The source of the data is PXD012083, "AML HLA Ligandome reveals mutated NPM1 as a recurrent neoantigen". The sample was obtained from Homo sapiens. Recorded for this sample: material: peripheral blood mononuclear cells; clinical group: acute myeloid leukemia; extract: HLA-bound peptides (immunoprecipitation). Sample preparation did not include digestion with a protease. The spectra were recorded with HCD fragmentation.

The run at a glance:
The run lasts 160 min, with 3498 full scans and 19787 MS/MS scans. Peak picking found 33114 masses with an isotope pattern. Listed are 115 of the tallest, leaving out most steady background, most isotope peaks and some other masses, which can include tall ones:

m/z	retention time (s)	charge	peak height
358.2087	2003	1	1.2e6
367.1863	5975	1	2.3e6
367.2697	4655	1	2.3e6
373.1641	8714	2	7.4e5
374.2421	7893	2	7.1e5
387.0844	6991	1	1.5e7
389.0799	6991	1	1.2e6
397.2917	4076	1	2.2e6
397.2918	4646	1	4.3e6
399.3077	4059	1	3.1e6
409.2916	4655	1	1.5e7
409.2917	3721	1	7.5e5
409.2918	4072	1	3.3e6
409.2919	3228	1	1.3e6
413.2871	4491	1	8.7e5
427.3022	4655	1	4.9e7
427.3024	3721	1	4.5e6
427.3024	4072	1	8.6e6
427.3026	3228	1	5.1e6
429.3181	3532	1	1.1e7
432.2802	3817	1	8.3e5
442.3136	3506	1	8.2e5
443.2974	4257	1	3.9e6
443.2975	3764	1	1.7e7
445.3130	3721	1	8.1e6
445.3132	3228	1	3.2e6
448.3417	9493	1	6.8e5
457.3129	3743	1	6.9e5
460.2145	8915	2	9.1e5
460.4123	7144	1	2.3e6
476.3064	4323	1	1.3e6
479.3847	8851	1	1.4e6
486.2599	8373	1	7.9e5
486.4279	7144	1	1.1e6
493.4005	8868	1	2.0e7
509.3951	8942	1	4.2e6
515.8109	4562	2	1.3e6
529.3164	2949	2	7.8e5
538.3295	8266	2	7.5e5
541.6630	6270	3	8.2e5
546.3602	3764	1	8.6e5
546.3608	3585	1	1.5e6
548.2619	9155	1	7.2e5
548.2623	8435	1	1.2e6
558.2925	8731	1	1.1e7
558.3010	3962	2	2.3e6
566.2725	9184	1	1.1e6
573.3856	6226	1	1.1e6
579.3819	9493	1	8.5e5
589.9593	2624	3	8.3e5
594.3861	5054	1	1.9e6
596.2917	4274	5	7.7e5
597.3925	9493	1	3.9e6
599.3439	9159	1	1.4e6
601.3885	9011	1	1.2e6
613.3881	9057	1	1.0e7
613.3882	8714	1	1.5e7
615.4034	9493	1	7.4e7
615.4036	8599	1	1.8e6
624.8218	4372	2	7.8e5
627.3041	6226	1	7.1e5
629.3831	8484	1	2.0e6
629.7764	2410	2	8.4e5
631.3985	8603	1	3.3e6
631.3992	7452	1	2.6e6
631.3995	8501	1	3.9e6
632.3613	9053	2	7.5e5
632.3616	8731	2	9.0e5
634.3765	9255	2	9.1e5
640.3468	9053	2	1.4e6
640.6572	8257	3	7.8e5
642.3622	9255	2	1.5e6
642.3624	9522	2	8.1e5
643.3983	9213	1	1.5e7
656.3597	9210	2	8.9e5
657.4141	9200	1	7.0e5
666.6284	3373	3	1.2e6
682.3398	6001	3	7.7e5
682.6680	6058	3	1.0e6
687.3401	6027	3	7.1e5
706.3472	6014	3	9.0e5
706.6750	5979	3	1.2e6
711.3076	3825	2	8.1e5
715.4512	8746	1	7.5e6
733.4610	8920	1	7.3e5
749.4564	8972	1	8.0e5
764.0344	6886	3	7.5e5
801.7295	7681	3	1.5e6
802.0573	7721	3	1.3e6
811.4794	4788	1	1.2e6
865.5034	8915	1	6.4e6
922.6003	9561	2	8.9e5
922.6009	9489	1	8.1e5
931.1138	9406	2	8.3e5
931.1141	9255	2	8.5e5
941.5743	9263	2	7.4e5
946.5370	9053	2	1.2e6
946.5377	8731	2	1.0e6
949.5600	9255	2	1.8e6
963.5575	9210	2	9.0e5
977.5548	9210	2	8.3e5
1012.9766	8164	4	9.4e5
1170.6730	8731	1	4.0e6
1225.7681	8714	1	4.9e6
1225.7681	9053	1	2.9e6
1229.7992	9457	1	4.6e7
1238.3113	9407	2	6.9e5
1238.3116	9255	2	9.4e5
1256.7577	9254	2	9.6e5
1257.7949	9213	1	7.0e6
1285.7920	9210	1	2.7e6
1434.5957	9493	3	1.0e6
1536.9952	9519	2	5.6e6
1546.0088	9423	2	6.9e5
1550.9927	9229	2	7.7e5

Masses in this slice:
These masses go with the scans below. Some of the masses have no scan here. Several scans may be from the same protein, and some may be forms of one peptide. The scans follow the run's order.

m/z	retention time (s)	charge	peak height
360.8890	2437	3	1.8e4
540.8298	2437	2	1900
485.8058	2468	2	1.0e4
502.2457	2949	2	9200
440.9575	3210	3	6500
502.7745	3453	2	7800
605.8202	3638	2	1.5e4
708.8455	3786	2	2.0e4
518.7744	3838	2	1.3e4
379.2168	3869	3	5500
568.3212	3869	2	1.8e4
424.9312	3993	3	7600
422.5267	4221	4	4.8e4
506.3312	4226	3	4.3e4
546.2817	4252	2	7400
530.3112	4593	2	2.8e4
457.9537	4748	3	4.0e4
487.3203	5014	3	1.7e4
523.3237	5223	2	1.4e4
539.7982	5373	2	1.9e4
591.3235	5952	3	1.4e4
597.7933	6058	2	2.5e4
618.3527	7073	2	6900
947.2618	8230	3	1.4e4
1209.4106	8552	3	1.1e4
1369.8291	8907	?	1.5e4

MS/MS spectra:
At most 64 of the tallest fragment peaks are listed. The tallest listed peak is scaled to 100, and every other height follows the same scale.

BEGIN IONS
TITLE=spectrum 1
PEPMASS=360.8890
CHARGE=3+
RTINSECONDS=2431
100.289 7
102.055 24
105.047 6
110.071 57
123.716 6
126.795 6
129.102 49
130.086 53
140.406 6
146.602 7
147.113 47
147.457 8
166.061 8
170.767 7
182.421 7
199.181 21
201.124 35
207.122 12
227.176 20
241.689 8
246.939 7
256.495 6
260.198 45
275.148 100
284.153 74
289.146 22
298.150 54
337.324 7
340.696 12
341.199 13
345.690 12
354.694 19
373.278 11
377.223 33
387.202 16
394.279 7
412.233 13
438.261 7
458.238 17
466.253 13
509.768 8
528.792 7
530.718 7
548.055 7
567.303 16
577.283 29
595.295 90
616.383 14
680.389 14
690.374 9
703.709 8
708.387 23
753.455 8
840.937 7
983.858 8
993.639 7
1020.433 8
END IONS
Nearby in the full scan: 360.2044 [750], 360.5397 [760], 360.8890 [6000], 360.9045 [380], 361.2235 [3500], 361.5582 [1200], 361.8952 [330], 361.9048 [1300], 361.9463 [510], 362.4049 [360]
Interpretation: ETRAHLLLK
How sure: confident, 99%
Alternatives: none close
From: Adenosine deaminase 2 (ADA2, Q9NZK5)
Peak identities:
  147.113 y1 +K
  260.198 y2 +L
  373.278 y3 +L
  387.202 b3 +ETR
  458.238 b4 +A
  595.295 b5 +H
  298.150 b5++
  708.387 b6 +L
  354.694 b6++
  129.102 y1-H2O
  130.086 y1-NH3
  577.283 b5-H2O
  289.146 b5-H2O++
  690.374 b6-H2O
  345.690 b6-H2O++
  102.055 a1
  567.303 a5
  680.389 a6
  199.181 int(LL-CO)
  227.176 int(LL)
  466.253 int(TRAH)
  110.071 Imm-H

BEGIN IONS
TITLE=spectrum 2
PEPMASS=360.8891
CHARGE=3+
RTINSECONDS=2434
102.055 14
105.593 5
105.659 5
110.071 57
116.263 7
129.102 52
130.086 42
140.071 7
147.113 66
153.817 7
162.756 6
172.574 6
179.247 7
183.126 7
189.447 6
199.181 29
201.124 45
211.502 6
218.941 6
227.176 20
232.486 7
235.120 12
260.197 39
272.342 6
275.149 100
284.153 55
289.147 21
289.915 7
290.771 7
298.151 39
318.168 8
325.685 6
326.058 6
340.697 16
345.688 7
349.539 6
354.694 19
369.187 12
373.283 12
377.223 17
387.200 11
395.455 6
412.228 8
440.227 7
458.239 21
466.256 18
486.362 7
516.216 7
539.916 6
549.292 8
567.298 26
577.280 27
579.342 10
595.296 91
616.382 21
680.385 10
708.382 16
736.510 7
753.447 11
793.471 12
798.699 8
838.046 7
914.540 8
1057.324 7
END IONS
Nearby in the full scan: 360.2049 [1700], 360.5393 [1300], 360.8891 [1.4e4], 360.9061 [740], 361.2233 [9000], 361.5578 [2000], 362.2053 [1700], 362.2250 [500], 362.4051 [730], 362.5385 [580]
Same precursor as scan 1 and at about the same time. Recurring here: that scan's b4, b5, b5++, b6, b6++, y1, y2 and y3.
Interpretation: ETRAHLLLK
How sure: confident, 99%
Alternatives: none close
From: Adenosine deaminase 2 (ADA2, Q9NZK5)
Peak identities:
  147.113 y1 +K
  260.197 y2 +L
  373.283 y3 +L
  486.362 y4 +L
  387.200 b3 +ETR
  458.239 b4 +A
  595.296 b5 +H
  298.151 b5++
  708.382 b6 +L
  354.694 b6++
  129.102 y1-H2O
  130.086 y1-NH3
  369.187 b3-H2O
  440.227 b4-H2O
  577.280 b5-H2O
  289.147 b5-H2O++
  345.688 b6-H2O++
  102.055 a1
  567.298 a5
  680.385 a6
  199.181 int(LL-CO)
  227.176 int(LL)
  466.256 int(TRAH)
  110.071 Imm-H

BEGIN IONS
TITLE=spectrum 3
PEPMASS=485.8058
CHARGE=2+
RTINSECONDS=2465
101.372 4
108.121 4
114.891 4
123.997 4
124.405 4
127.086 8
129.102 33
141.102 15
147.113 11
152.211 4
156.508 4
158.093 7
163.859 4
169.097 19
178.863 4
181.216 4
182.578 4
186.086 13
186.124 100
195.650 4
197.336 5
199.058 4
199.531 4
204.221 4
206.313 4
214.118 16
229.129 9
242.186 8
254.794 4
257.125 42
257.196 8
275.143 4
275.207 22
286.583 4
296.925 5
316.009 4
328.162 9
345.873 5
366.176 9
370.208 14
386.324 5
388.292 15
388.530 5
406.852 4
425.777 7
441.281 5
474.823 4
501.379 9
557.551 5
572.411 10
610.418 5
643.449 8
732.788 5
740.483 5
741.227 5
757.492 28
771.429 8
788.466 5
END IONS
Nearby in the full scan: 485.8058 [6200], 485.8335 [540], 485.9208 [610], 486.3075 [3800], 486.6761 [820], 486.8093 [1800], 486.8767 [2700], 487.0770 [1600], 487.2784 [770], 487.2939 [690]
Interpretation: NVNAAILKK
How sure: confident, 99%
Alternatives: none close
From: S-phase kinase-associated protein 1 (SKP1, P63208)
Peak identities:
  147.113 y1 +K
  275.207 y2 +K
  388.292 y3 +L
  501.379 y4 +I
  572.411 y5 +A
  643.449 y6 +A
  757.492 y7 +N
  214.118 b2 +NV
  328.162 b3 +N
  129.102 y1-H2O
  257.196 y2-H2O
  186.124 a2
  257.125 int(NAA)
  370.208 int(NAAI)

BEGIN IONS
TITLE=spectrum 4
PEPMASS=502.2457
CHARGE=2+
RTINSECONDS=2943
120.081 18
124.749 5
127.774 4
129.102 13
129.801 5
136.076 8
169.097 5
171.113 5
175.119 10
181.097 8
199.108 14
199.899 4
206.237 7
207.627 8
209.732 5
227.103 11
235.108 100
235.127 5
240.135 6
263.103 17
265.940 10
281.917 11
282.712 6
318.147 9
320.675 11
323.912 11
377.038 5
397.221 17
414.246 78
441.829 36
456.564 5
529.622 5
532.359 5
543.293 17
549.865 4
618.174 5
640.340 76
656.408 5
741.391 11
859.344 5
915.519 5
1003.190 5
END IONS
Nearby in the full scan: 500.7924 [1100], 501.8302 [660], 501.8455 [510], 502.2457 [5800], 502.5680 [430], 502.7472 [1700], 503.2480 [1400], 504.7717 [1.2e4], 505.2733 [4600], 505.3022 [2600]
Interpretation: DFTPEPAAR
How sure: confident, 99%
Alternatives: none close
From: Myeloperoxidase (MPO, P05164)
Peak identities:
  175.119 y1 +R
  414.246 y4 +PAA
  207.627 y4++
  543.293 y5 +E
  640.340 y6 +P
  320.675 y6++
  741.391 y7 +T
  263.103 b2 +DF
  397.221 y4-NH3
  235.108 a2
  169.097 int(PA)
  171.113 int(TP-CO)
  181.097 int(TP-H2O)
  199.108 int(TP)
  227.103 int(PE)
  240.135 int(PAA)
  120.081 Imm-F

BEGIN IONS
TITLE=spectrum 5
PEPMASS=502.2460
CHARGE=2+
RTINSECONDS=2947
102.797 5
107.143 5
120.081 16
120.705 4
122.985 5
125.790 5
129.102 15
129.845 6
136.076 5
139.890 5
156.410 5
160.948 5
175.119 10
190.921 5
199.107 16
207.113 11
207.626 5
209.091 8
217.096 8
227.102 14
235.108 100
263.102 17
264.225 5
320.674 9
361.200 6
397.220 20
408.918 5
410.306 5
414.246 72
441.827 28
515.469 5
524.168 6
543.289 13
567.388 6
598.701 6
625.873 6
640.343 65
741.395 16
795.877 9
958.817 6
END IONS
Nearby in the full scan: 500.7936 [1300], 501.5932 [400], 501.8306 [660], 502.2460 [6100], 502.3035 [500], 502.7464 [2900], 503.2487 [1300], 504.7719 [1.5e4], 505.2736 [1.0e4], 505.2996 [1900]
The same precursor as scan 4 and at about the same time. Shared peaks include scan 4's b2, y1, y4, y4++, y5, y6, y6++ and y7.
Interpretation: DFTPEPAAR
How sure: confident, 99%
Alternatives: none close
From: Myeloperoxidase (MPO, P05164)
Peak identities:
  175.119 y1 +R
  414.246 y4 +PAA
  207.626 y4++
  543.289 y5 +E
  640.343 y6 +P
  320.674 y6++
  741.395 y7 +T
  263.102 b2 +DF
  397.220 y4-NH3
  235.108 a2
  199.107 int(TP)
  209.091 int(PE-H2O)
  227.102 int(PE)
  120.081 Imm-F

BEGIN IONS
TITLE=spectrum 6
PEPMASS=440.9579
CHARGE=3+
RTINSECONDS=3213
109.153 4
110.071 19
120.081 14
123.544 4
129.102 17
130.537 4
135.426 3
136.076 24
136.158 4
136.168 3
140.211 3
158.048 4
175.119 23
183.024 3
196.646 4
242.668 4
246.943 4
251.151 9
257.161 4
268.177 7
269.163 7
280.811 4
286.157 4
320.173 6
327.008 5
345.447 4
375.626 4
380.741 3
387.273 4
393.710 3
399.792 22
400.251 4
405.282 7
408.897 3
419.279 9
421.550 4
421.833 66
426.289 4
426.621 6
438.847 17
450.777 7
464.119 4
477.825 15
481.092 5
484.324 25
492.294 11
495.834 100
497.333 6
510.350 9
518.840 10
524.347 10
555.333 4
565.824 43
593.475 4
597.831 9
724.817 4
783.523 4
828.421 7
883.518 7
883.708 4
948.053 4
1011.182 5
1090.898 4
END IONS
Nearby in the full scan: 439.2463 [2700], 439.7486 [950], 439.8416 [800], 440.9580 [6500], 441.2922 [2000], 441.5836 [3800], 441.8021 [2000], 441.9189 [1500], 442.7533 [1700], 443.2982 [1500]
Interpretation: KRPRVTVPLVR
How sure: confident, 99%
Alternatives: none close
From: RNA-binding protein Raly (RALY, Q9UKM9)
Peak identities:
  175.119 y1 +R
  387.273 y3 +LV
  484.324 y4 +P
  242.668 y4++
  783.523 y7 +VTV
  518.840 y9++ +PR
  419.279 b7++
  524.347 b9++ +PL
  257.161 y2-NH3
  268.177 b2-NH3

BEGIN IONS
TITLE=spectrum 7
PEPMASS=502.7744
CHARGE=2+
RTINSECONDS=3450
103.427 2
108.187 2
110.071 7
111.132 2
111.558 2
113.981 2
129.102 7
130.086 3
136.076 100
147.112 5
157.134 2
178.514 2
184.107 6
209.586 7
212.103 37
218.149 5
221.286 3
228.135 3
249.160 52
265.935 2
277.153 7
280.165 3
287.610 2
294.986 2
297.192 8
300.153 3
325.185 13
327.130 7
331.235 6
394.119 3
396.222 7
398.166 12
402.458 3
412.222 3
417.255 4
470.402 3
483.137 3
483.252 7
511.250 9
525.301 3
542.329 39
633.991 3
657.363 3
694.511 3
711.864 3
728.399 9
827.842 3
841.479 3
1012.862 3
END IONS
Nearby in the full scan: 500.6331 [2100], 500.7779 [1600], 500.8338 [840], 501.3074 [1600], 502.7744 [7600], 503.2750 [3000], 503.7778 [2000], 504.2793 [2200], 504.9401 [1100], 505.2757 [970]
Interpretation: YIADPNIAK
How sure: confident, 99%
Alternatives: none close
From: Integrator complex subunit 2 (INTS2, Q9H0H0)
Peak identities:
  147.112 y1 +K
  218.149 y2 +A
  331.235 y3 +I
  542.329 y5 +PN
  657.363 y6 +D
  728.399 y7 +A
  841.479 y8 +I
  277.153 b2 +YI
  129.102 y1-H2O
  130.086 y1-NH3
  525.301 y5-NH3
  249.160 a2
  184.107 int(PN-CO)
  212.103 int(PN)
  228.135 int(NI)
  300.153 int(IAD)
  325.185 int(PNI)
  327.130 int(DPN)
  396.222 int(PNIA)
  398.166 int(ADPN)
  136.076 Imm-Y

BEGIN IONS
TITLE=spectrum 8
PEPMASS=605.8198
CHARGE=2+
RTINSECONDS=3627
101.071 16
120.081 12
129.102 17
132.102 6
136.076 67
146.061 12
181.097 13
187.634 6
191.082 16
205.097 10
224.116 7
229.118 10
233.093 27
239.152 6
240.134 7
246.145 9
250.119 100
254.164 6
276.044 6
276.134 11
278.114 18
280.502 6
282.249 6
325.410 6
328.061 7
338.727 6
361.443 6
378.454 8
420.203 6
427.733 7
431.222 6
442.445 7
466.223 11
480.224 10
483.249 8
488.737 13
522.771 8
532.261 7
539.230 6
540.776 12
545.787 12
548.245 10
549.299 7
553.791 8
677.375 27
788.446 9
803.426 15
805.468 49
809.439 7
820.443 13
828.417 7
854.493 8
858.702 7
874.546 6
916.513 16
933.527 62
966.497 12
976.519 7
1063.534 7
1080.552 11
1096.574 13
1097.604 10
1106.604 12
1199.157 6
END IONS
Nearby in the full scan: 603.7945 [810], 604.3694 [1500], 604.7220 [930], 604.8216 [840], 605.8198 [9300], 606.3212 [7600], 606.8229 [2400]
Interpretation: NYQKRFQNL
How sure: confident, 99%
Alternatives: none close
From: Opioid growth factor receptor (OGFR, Q9NZT2)
Peak identities:
  132.102 y1 +L
  246.145 y2 +N
  677.375 y5 +RFQ
  805.468 y6 +K
  933.527 y7 +Q
  278.114 b2 +NY
  483.249 b7++
  229.118 y2-NH3
  788.446 y6-NH3
  250.119 a2
  276.134 int(FQ)
  101.071 Imm-Q
  120.081 Imm-F
  136.076 Imm-Y

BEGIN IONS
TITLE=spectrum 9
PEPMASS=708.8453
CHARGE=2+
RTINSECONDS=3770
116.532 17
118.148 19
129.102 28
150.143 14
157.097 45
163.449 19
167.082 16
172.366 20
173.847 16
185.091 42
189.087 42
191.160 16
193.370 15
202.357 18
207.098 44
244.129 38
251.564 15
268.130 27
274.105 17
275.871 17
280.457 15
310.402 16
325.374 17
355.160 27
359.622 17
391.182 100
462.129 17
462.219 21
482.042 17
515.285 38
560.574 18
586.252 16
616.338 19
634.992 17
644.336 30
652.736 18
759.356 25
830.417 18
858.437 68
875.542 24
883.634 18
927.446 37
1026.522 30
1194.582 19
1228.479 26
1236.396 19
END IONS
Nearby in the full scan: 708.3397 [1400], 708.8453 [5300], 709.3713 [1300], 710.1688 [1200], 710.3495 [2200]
Interpretation: SADKIEDVPAPSTS
How sure: confident, 99%
Alternatives: none close
From: Nuclear autoantigenic sperm protein (NASP, P49321)
Peak identities:
  207.098 y2 +TS
  391.182 y4 +PS
  462.219 y5 +A
  274.105 b3 +SAD
  515.285 b5 +KI
  644.336 b6 +E
  759.356 b7 +D
  858.437 b8 +V
  1026.522 b10 +PA
  189.087 y2-H2O
  616.338 a6

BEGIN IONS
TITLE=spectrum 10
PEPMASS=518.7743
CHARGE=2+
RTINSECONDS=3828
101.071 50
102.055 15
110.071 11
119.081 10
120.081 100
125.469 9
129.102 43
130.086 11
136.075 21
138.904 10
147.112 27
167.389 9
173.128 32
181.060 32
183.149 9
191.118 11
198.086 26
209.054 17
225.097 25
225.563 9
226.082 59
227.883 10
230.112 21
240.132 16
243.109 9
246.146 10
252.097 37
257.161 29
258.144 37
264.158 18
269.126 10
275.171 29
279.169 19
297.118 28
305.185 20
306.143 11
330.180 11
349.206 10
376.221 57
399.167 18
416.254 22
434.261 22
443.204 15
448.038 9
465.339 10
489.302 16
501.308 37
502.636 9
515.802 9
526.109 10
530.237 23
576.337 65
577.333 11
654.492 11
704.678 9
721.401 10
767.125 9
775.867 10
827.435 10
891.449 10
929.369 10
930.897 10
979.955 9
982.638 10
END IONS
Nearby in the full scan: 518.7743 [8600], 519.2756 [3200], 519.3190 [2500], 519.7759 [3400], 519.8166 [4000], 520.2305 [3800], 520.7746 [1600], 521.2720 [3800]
Interpretation: QNAFSLTQK
How sure: confident, 99%
Alternatives: none close
From: General transcription factor IIH subunit 5 (GTF2H5, Q6ZYL4)
Peak identities:
  147.112 y1 +K
  275.171 y2 +Q
  376.221 y3 +T
  489.302 y4 +L
  576.337 y5 +S
  243.109 b2 +QN
  129.102 y1-H2O
  130.086 y1-NH3
  257.161 y2-H2O
  258.144 y2-NH3
  891.449 y8-NH3
  225.097 b2-H2O
  226.082 b2-NH3
  297.118 b3-NH3
  443.204 b4-H2O
  530.237 b5-H2O
  101.071 a1
  230.112 int(TQ)
  306.143 int(AFS)
  120.081 Imm-F

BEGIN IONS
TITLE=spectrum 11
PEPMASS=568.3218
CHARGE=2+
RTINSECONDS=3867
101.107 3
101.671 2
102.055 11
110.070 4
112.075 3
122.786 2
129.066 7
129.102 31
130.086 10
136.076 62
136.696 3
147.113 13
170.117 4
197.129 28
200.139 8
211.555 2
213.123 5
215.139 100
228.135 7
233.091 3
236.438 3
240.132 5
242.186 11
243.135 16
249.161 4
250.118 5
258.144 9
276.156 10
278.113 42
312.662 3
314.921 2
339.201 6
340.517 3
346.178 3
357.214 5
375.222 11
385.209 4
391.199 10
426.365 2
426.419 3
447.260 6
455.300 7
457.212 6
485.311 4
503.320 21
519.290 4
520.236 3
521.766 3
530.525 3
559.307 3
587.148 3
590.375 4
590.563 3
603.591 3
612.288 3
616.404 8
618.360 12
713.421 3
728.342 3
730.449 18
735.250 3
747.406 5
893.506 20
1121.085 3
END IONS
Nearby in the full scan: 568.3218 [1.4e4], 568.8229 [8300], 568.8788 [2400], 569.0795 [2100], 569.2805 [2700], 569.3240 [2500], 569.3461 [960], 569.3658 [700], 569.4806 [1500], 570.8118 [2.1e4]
Interpretation: EIYNIKVEK
How sure: confident, 99%
Alternatives: none close
From: eIF-2-alpha kinase GCN2 (EIF2AK4, Q9P2K8)
Peak identities:
  147.113 y1 +K
  276.156 y2 +E
  375.222 y3 +V
  503.320 y4 +K
  616.404 y5 +I
  730.449 y6 +N
  893.506 y7 +Y
  447.260 y7++
  243.135 b2 +EI
  520.236 b4 +YN
  129.102 y1-H2O
  130.086 y1-NH3
  258.144 y2-H2O
  357.214 y3-H2O
  485.311 y4-H2O
  713.421 y6-NH3
  102.055 a1
  215.139 a2
  200.139 int(NI-CO)
  228.135 int(NI)
  242.186 int(IK)
  250.118 int(YN-CO)
  278.113 int(YN)
  391.199 int(IYN)
  455.300 int(NIKV)
  519.290 int(YNIK)
  101.107 Imm-K
  136.076 Imm-Y

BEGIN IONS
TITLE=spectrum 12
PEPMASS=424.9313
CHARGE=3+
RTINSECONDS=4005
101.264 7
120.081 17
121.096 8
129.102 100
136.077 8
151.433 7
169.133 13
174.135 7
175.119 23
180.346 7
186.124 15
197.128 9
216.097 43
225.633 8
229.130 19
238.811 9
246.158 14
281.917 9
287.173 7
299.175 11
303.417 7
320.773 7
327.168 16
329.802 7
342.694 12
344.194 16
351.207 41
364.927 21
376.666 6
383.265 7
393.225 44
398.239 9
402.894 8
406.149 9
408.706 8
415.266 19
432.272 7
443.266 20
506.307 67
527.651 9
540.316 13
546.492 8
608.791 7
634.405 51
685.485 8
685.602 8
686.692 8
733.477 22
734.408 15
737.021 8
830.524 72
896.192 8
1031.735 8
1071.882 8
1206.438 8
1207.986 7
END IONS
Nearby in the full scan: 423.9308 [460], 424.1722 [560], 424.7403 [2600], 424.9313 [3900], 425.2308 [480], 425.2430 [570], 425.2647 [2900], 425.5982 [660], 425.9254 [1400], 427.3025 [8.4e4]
Interpretation: KTNVPVKLFAR
How sure: confident, 99%
Alternatives: none close
From: RNA-binding protein Raly (RALY, Q9UKM9)
Peak identities:
  175.119 y1 +R
  246.158 y2 +A
  393.225 y3 +F
  506.307 y4 +L
  634.405 y5 +K
  733.477 y6 +V
  830.524 y7 +P
  344.194 b3 +KTN
  443.266 b4 +V
  540.316 b5 +P
  229.130 y2-NH3
  327.168 b3-NH3
  432.272 b8-NH3++
  415.266 a4
  169.133 int(VP-CO)
  197.128 int(VP)
  216.097 int(TN)
  120.081 Imm-F

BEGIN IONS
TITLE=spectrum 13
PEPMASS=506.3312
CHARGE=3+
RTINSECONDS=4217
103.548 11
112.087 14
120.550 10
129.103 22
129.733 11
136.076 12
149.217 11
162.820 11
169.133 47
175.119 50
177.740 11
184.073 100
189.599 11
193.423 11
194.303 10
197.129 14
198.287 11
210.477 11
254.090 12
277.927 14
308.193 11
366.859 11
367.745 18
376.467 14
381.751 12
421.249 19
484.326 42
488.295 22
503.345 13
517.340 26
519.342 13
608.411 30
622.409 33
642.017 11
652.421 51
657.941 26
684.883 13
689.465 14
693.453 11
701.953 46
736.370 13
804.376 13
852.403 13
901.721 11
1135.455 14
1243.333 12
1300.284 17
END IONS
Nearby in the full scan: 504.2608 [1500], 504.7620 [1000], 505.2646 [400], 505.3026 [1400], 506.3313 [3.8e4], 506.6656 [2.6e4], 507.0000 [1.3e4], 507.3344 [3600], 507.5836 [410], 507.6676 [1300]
Compared with scan 6, this peptide measures about 196.12 Da heavier. Shared peaks include scan 6's y1 and y4. Shifted by that mass, divided by the ion's charge: scan 6's b7++ to 517.340 (b9++ here), b9++ to 622.409 (b11++ here).
Interpretation: PVKRPRVTVPLVR
How sure: fairly confident, 90%
Alternatives: none close
From: RNA-binding protein Raly (RALY, Q9UKM9)
Peak identities:
  175.119 y1 +R
  484.326 y4 +PLV
  197.129 b2 +PV
  367.745 b6++
  517.340 b9++ +VTV
  622.409 b11++ +PL
  652.421 y11-NH3++
  701.953 y12-NH3++
  169.133 a2
  112.087 Imm-R-NH3

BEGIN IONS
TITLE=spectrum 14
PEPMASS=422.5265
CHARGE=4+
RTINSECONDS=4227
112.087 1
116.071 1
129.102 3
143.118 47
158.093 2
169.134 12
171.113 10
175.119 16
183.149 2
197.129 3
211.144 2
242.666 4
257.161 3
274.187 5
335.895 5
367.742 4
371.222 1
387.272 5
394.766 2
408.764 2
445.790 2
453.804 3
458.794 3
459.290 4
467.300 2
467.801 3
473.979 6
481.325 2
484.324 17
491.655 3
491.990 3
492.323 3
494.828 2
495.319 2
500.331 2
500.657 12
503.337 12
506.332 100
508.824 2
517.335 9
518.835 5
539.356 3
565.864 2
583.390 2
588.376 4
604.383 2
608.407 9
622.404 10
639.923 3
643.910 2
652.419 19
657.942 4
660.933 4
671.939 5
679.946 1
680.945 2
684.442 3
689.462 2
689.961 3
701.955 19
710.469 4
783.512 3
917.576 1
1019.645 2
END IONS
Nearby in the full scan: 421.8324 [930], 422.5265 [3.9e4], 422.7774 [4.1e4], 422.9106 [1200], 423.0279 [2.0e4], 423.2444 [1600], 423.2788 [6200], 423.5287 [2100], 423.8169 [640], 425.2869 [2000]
Against scan 6, the neutral mass is about 366.23 Da heavier. The peaks in common include that scan's y1, y3, y4, y4++, y7 and y9++.
Interpretation: AVPVKRPRVTVPLVR
How sure: confident, 99%
Alternatives: none close
From: RNA-binding protein Raly (RALY, Q9UKM9)
Peak identities:
  175.119 y1 +R
  274.187 y2 +V
  387.272 y3 +L
  484.324 y4 +P
  242.666 y4++
  583.390 y5 +V
  684.442 y6 +T
  783.512 y7 +V
  518.835 y9++ +PR
  660.933 y11++ +KR
  710.469 y12++ +V
  473.979 y12+++
  506.332 y13+++ +P
  539.356 y14+++ +V
  171.113 b2 +AV
  158.093 y1-NH3
  257.161 y2-NH3
  467.300 y4-NH3
  1019.645 y9-NH3
  588.376 y10-NH3++
  652.419 y11-NH3++
  701.955 y12-NH3++
  143.118 a2
  169.134 int(VP-CO)
  183.149 int(PL-CO)
  197.129 int(VP)
  211.144 int(PL)
  481.325 int(PVKR)
  112.087 Imm-R-NH3

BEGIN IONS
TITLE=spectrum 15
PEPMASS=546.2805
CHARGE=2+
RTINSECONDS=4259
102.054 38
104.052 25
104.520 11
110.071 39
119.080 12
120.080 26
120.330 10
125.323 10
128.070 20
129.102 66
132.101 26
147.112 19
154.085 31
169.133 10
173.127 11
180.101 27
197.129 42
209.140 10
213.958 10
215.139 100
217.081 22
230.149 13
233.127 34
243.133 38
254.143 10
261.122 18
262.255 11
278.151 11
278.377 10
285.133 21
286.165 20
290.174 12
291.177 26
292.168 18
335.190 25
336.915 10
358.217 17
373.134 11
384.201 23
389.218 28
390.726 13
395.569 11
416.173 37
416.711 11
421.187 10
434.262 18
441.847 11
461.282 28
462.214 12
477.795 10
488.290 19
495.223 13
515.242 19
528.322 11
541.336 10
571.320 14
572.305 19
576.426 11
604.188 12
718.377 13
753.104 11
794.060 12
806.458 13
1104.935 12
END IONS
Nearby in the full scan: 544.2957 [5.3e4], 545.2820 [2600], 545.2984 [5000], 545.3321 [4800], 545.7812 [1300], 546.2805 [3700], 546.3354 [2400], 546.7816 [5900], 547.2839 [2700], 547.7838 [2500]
Interpretation: EIMFHVSTK
How sure: fairly confident, 95%
Alternatives: none close
From: Rap1 GTPase-activating protein 1 (RAP1GAP, P47736) (or a close relative)
Peak identities:
  147.112 y1 +K
  335.190 y3 +ST
  434.262 y4 +V
  571.320 y5 +H
  286.165 y5++
  718.377 y6 +F
  243.133 b2 +EI
  129.102 y1-H2O
  230.149 y2-H2O
  416.711 y7-NH3++
  102.054 a1
  215.139 a2
  384.201 int(FHV)
  416.173 int(MFH)
  515.242 int(MFHV)
  104.052 Imm-M
  110.071 Imm-H
  120.080 Imm-F

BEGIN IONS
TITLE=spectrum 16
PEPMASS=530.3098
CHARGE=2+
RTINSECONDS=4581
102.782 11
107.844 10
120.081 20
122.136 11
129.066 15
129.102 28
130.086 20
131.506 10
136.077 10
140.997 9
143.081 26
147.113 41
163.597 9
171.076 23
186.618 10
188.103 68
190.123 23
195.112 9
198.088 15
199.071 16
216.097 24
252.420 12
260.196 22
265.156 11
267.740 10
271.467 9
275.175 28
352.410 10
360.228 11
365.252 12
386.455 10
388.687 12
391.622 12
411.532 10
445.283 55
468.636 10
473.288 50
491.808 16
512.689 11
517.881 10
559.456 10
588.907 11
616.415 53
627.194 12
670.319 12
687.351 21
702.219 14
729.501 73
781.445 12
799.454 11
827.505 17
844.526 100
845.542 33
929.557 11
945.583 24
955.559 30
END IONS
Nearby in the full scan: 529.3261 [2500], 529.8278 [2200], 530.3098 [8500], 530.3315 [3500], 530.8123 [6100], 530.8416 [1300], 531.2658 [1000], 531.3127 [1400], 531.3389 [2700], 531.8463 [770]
Interpretation: NTDLSRILK
How sure: confident, 99%
Alternatives: none close
From: Large ribosomal subunit protein uL4 (RPL4, P36578)
Peak identities:
  147.113 y1 +K
  260.196 y2 +L
  616.415 y5 +SRI
  729.501 y6 +L
  365.252 y6++
  844.526 y7 +D
  945.583 y8 +T
  473.288 y8++
  216.097 b2 +NT
  687.351 b6
  129.102 y1-H2O
  130.086 y1-NH3
  827.505 y7-NH3
  198.088 b2-H2O
  199.071 b2-NH3
  670.319 b6-NH3
  188.103 a2

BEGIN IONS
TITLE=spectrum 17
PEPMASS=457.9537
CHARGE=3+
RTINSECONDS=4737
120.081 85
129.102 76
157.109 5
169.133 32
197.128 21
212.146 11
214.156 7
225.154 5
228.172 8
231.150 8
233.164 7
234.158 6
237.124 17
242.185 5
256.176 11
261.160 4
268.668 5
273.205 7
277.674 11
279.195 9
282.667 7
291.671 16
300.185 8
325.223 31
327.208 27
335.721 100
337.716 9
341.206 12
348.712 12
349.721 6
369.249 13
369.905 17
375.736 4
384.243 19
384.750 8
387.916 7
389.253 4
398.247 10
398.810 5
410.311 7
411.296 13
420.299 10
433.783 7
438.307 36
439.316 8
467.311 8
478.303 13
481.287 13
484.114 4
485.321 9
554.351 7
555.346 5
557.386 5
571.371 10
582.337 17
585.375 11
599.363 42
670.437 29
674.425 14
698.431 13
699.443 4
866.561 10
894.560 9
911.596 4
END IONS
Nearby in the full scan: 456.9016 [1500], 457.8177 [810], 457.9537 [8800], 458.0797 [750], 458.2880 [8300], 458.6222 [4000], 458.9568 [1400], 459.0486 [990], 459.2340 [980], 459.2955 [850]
Interpretation: RVKTNVPVKLFA
How sure: confident, 99%
Alternatives: none close
From: RNA-binding protein Raly (RALY, Q9UKM9)
Peak identities:
  237.124 y2 +FA
  478.303 y4 +KL
  674.425 y6 +PV
  337.716 y6++
  256.176 b2 +RV
  485.321 b4 +KT
  599.363 b5 +N
  300.185 b5++
  698.431 b6 +V
  349.721 b6++
  398.247 b7++ +P
  894.560 b8 +V
  120.081 b2-NH3++
  467.311 b4-H2O
  234.158 b4-H2O++
  582.337 b5-NH3
  291.671 b5-NH3++
  341.206 b6-NH3++
  571.371 a5
  670.437 a6
  866.561 a8
  325.223 int(PVK)
  389.253 int(KLF)
  438.307 int(PVKL)
  585.375 int(PVKLF)

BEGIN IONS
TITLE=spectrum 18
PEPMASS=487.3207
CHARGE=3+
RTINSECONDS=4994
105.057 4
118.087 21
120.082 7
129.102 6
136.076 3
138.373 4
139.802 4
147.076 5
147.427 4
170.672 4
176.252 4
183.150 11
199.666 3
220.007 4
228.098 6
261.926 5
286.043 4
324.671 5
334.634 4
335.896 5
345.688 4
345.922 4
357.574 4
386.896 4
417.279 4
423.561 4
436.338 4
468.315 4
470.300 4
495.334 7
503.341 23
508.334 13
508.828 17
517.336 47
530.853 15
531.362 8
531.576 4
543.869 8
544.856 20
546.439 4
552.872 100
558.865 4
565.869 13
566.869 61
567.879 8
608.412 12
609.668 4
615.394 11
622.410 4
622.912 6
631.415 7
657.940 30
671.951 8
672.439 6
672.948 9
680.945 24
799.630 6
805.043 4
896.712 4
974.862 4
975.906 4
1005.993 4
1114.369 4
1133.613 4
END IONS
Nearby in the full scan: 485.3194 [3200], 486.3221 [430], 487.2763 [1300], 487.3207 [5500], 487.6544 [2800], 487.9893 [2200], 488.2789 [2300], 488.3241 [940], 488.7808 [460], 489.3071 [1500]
Interpretation: VPVKRPRVTVPLV
How sure: confident, 99%
Alternatives: none close
From: RNA-binding protein Raly (RALY, Q9UKM9)
Peak identities:
  118.087 y1 +V
  680.945 y12++
  417.279 b7++
  517.336 b9++ +VT
  566.869 b10++ +V
  615.394 b11++ +P
  672.439 y12-NH3++
  508.334 b9-H2O++
  508.828 b9-NH3++

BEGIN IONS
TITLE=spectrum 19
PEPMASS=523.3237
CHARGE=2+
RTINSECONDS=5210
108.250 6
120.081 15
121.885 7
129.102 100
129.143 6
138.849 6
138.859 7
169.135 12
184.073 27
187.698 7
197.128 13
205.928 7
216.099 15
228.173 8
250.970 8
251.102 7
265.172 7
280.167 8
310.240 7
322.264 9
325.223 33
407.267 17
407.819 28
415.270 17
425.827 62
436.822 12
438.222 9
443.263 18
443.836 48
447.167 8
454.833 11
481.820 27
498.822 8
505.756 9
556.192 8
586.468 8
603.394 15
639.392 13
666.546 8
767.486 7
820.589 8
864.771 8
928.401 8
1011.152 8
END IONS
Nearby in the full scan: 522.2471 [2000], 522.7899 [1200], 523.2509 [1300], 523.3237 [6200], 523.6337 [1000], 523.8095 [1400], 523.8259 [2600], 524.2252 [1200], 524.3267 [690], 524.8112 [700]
Compared with scan 12, this peptide measures about 227.14 Da lighter. The peaks in common include that scan's b4. Shifted by that mass: scan 12's y5 to 407.267 (y3 here), y7 to 603.394 (y5 here).
Interpretation: KTNVPVKLF
How sure: fairly confident, 90%
Alternatives: none close
From: RNA-binding protein Raly (RALY, Q9UKM9)
Peak identities:
  407.267 y3 +KLF
  603.394 y5 +PV
  443.263 b4
  639.392 b6 +PV
  767.486 b7 +K
  415.270 a4
  120.081 Imm-F

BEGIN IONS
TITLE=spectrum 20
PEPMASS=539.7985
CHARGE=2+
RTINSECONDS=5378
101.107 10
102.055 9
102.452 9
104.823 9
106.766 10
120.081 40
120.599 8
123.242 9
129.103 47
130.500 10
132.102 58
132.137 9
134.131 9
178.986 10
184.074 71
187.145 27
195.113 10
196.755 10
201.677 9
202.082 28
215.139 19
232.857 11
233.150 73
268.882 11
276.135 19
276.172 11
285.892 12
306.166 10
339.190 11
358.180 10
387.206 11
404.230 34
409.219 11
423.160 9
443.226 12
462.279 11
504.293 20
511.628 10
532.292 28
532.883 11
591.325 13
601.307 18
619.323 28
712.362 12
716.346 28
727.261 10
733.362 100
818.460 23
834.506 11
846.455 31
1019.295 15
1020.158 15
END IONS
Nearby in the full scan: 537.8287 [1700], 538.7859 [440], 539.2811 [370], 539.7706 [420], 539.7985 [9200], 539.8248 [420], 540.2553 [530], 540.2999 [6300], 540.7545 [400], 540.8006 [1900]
Interpretation: KFQGASNLTL
How sure: confident, 99%
Alternatives: none close
From: ATP-dependent RNA helicase DDX18 (DDX18, Q9NVP1)
Peak identities:
  132.102 y1 +L
  233.150 y2 +T
  276.172 b2 +KF
  404.230 b3 +Q
  532.292 b5 +GA
  619.323 b6 +S
  733.362 b7 +N
  846.455 b8 +L
  215.139 y2-H2O
  387.206 b3-NH3
  601.307 b6-H2O
  716.346 b7-NH3
  358.180 b7-H2O++
  101.107 a1
  504.293 a5
  591.325 a6
  818.460 a8
  184.074 int(SN-H2O)
  202.082 int(SN)
  276.135 int(FQ)
  120.081 Imm-F

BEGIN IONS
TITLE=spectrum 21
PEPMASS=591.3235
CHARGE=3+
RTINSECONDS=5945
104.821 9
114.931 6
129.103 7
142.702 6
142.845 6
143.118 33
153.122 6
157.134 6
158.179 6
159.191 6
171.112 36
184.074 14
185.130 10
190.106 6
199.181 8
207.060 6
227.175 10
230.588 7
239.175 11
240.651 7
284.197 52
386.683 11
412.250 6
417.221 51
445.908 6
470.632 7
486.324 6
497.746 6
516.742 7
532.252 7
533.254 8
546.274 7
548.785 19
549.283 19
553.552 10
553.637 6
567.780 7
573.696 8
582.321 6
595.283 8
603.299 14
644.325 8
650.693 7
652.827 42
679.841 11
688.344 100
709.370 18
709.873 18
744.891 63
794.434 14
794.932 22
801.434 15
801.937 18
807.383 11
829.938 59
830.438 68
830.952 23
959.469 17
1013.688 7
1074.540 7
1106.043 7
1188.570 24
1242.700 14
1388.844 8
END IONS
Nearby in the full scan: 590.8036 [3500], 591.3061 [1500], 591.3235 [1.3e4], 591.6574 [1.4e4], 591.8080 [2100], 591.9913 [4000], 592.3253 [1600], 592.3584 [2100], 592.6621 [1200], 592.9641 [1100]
Interpretation: LGLLAVNQRFQDNGRA
How sure: confident, 99%
Alternatives: none close
From: Myeloperoxidase (MPO, P05164)
Peak identities:
  417.221 y4
  532.252 y5 +D
  807.383 y7 +FQ
  546.274 y9++ +QR
  603.299 y10++ +N
  652.827 y11++ +V
  688.344 y12++ +A
  744.891 y13++ +L
  801.434 y14++ +L
  829.938 y15++ +G
  171.112 b2 +LG
  284.197 b3 +L
  1188.570 y10-NH3
  644.325 y11-NH3++
  679.841 y12-NH3++
  143.118 a2
  157.134 int(LA-CO)
  185.130 int(LA)
  199.181 int(LL-CO)
  227.175 int(LL)
  801.937 y14++ isotope
  830.438 y15++ isotope

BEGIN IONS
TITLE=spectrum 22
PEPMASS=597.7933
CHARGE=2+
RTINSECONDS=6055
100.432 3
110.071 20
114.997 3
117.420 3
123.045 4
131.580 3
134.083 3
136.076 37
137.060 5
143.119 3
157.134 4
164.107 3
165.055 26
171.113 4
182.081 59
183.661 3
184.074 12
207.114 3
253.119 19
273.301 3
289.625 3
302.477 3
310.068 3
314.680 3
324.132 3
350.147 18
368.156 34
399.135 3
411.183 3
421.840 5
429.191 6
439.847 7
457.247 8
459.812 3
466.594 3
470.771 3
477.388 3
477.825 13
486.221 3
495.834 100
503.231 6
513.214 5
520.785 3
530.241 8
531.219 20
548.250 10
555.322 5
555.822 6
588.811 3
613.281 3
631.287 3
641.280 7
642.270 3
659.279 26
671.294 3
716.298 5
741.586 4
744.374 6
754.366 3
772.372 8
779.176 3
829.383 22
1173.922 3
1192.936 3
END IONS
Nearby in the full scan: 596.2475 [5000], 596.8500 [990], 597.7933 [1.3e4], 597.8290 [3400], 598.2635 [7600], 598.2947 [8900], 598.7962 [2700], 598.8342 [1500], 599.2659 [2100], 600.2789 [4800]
Interpretation: ETHYQLGLAY
How sure: confident, 99%
Alternatives: none close
From: Nuclear autoantigenic sperm protein (NASP, P49321)
Peak identities:
  182.081 y1 +Y
  253.119 y2 +A
  368.156 b3 +ETH
  531.219 b4 +Y
  659.279 b5 +Q
  829.383 b7 +LG
  350.147 b3-H2O
  513.214 b4-H2O
  631.287 a5
  143.119 int(LG-CO)
  171.113 int(LG)
  429.191 int(HYQ)
  110.071 Imm-H
  136.076 Imm-Y

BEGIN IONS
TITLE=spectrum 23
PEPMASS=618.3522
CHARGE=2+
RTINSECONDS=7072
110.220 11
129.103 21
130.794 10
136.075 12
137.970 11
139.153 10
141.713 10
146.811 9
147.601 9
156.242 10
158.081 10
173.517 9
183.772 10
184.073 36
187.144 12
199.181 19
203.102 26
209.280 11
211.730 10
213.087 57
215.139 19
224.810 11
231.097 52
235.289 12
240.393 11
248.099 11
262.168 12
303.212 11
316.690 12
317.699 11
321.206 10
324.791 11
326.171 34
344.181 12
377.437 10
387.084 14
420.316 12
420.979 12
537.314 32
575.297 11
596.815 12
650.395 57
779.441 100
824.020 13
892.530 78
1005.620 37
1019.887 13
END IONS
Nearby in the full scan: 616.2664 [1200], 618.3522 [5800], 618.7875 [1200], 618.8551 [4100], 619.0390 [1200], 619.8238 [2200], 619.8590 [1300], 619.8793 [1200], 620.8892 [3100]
Interpretation: ETLLEISKRF
How sure: confident, 99%
Alternatives: none close
From: Hexokinase-2 (HK2, P52789)
Peak identities:
  537.314 y4
  650.395 y5 +I
  779.441 y6 +E
  892.530 y7 +L
  1005.620 y8 +L
  231.097 b2 +ET
  344.181 b3 +L
  213.087 b2-H2O
  326.171 b3-H2O
  203.102 a2
  187.144 int(TL-CO)
  215.139 int(TL)

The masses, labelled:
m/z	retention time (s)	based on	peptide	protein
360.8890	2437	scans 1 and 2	ETRAHLLLK	ADA2
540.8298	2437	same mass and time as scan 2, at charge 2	ETRAHLLLK	ADA2
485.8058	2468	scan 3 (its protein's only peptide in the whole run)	NVNAAILKK	SKP1 (rests on one peptide)
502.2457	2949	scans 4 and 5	DFTPEPAAR	MPO
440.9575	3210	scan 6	KRPRVTVPLVR	RALY
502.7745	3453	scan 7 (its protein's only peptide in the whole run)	YIADPNIAK	INTS2 (rests on one peptide)
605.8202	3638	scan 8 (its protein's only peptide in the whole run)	NYQKRFQNL	OGFR (rests on one peptide)
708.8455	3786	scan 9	SADKIEDVPAPSTS	NASP
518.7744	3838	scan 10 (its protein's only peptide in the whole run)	QNAFSLTQK	GTF2H5 (rests on one peptide)
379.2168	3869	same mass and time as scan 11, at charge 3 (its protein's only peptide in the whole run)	EIYNIKVEK	EIF2AK4 (rests on one peptide)
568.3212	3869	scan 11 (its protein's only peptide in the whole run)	EIYNIKVEK	EIF2AK4 (rests on one peptide)
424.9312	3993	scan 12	KTNVPVKLFAR	RALY
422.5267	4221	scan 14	AVPVKRPRVTVPLVR	RALY
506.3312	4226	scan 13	PVKRPRVTVPLVR	RALY
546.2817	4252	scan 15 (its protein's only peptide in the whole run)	EIMFHVSTK	RAP1GAP (or a close relative) (rests on one peptide)
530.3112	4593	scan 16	NTDLSRILK	RPL4
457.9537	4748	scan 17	RVKTNVPVKLFA	RALY
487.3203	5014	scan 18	VPVKRPRVTVPLV	RALY
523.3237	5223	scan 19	KTNVPVKLF	RALY
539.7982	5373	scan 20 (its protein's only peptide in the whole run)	KFQGASNLTL	DDX18 (rests on one peptide)
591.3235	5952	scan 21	LGLLAVNQRFQDNGRA	MPO
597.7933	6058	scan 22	ETHYQLGLAY	NASP
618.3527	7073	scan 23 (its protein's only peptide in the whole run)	ETLLEISKRF	HK2 (rests on one peptide)
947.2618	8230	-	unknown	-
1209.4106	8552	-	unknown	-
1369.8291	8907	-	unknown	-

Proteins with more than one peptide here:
- Scans 4, 5 and 21: 2 peptides of Myeloperoxidase (MPO, P05164). These scans cover residues 264-272 and 360-375 of its 745 residues.
- Scans 6, 12, 13, 14, 17, 18 and 19: 7 peptides of RNA-binding protein Raly (RALY, Q9UKM9). These scans cover residues 142-169 of its 306 residues.
- Scans 9 and 22: 2 peptides of Nuclear autoantigenic sperm protein (NASP, P49321). These scans cover residues 17-30 and 585-594 of its 788 residues.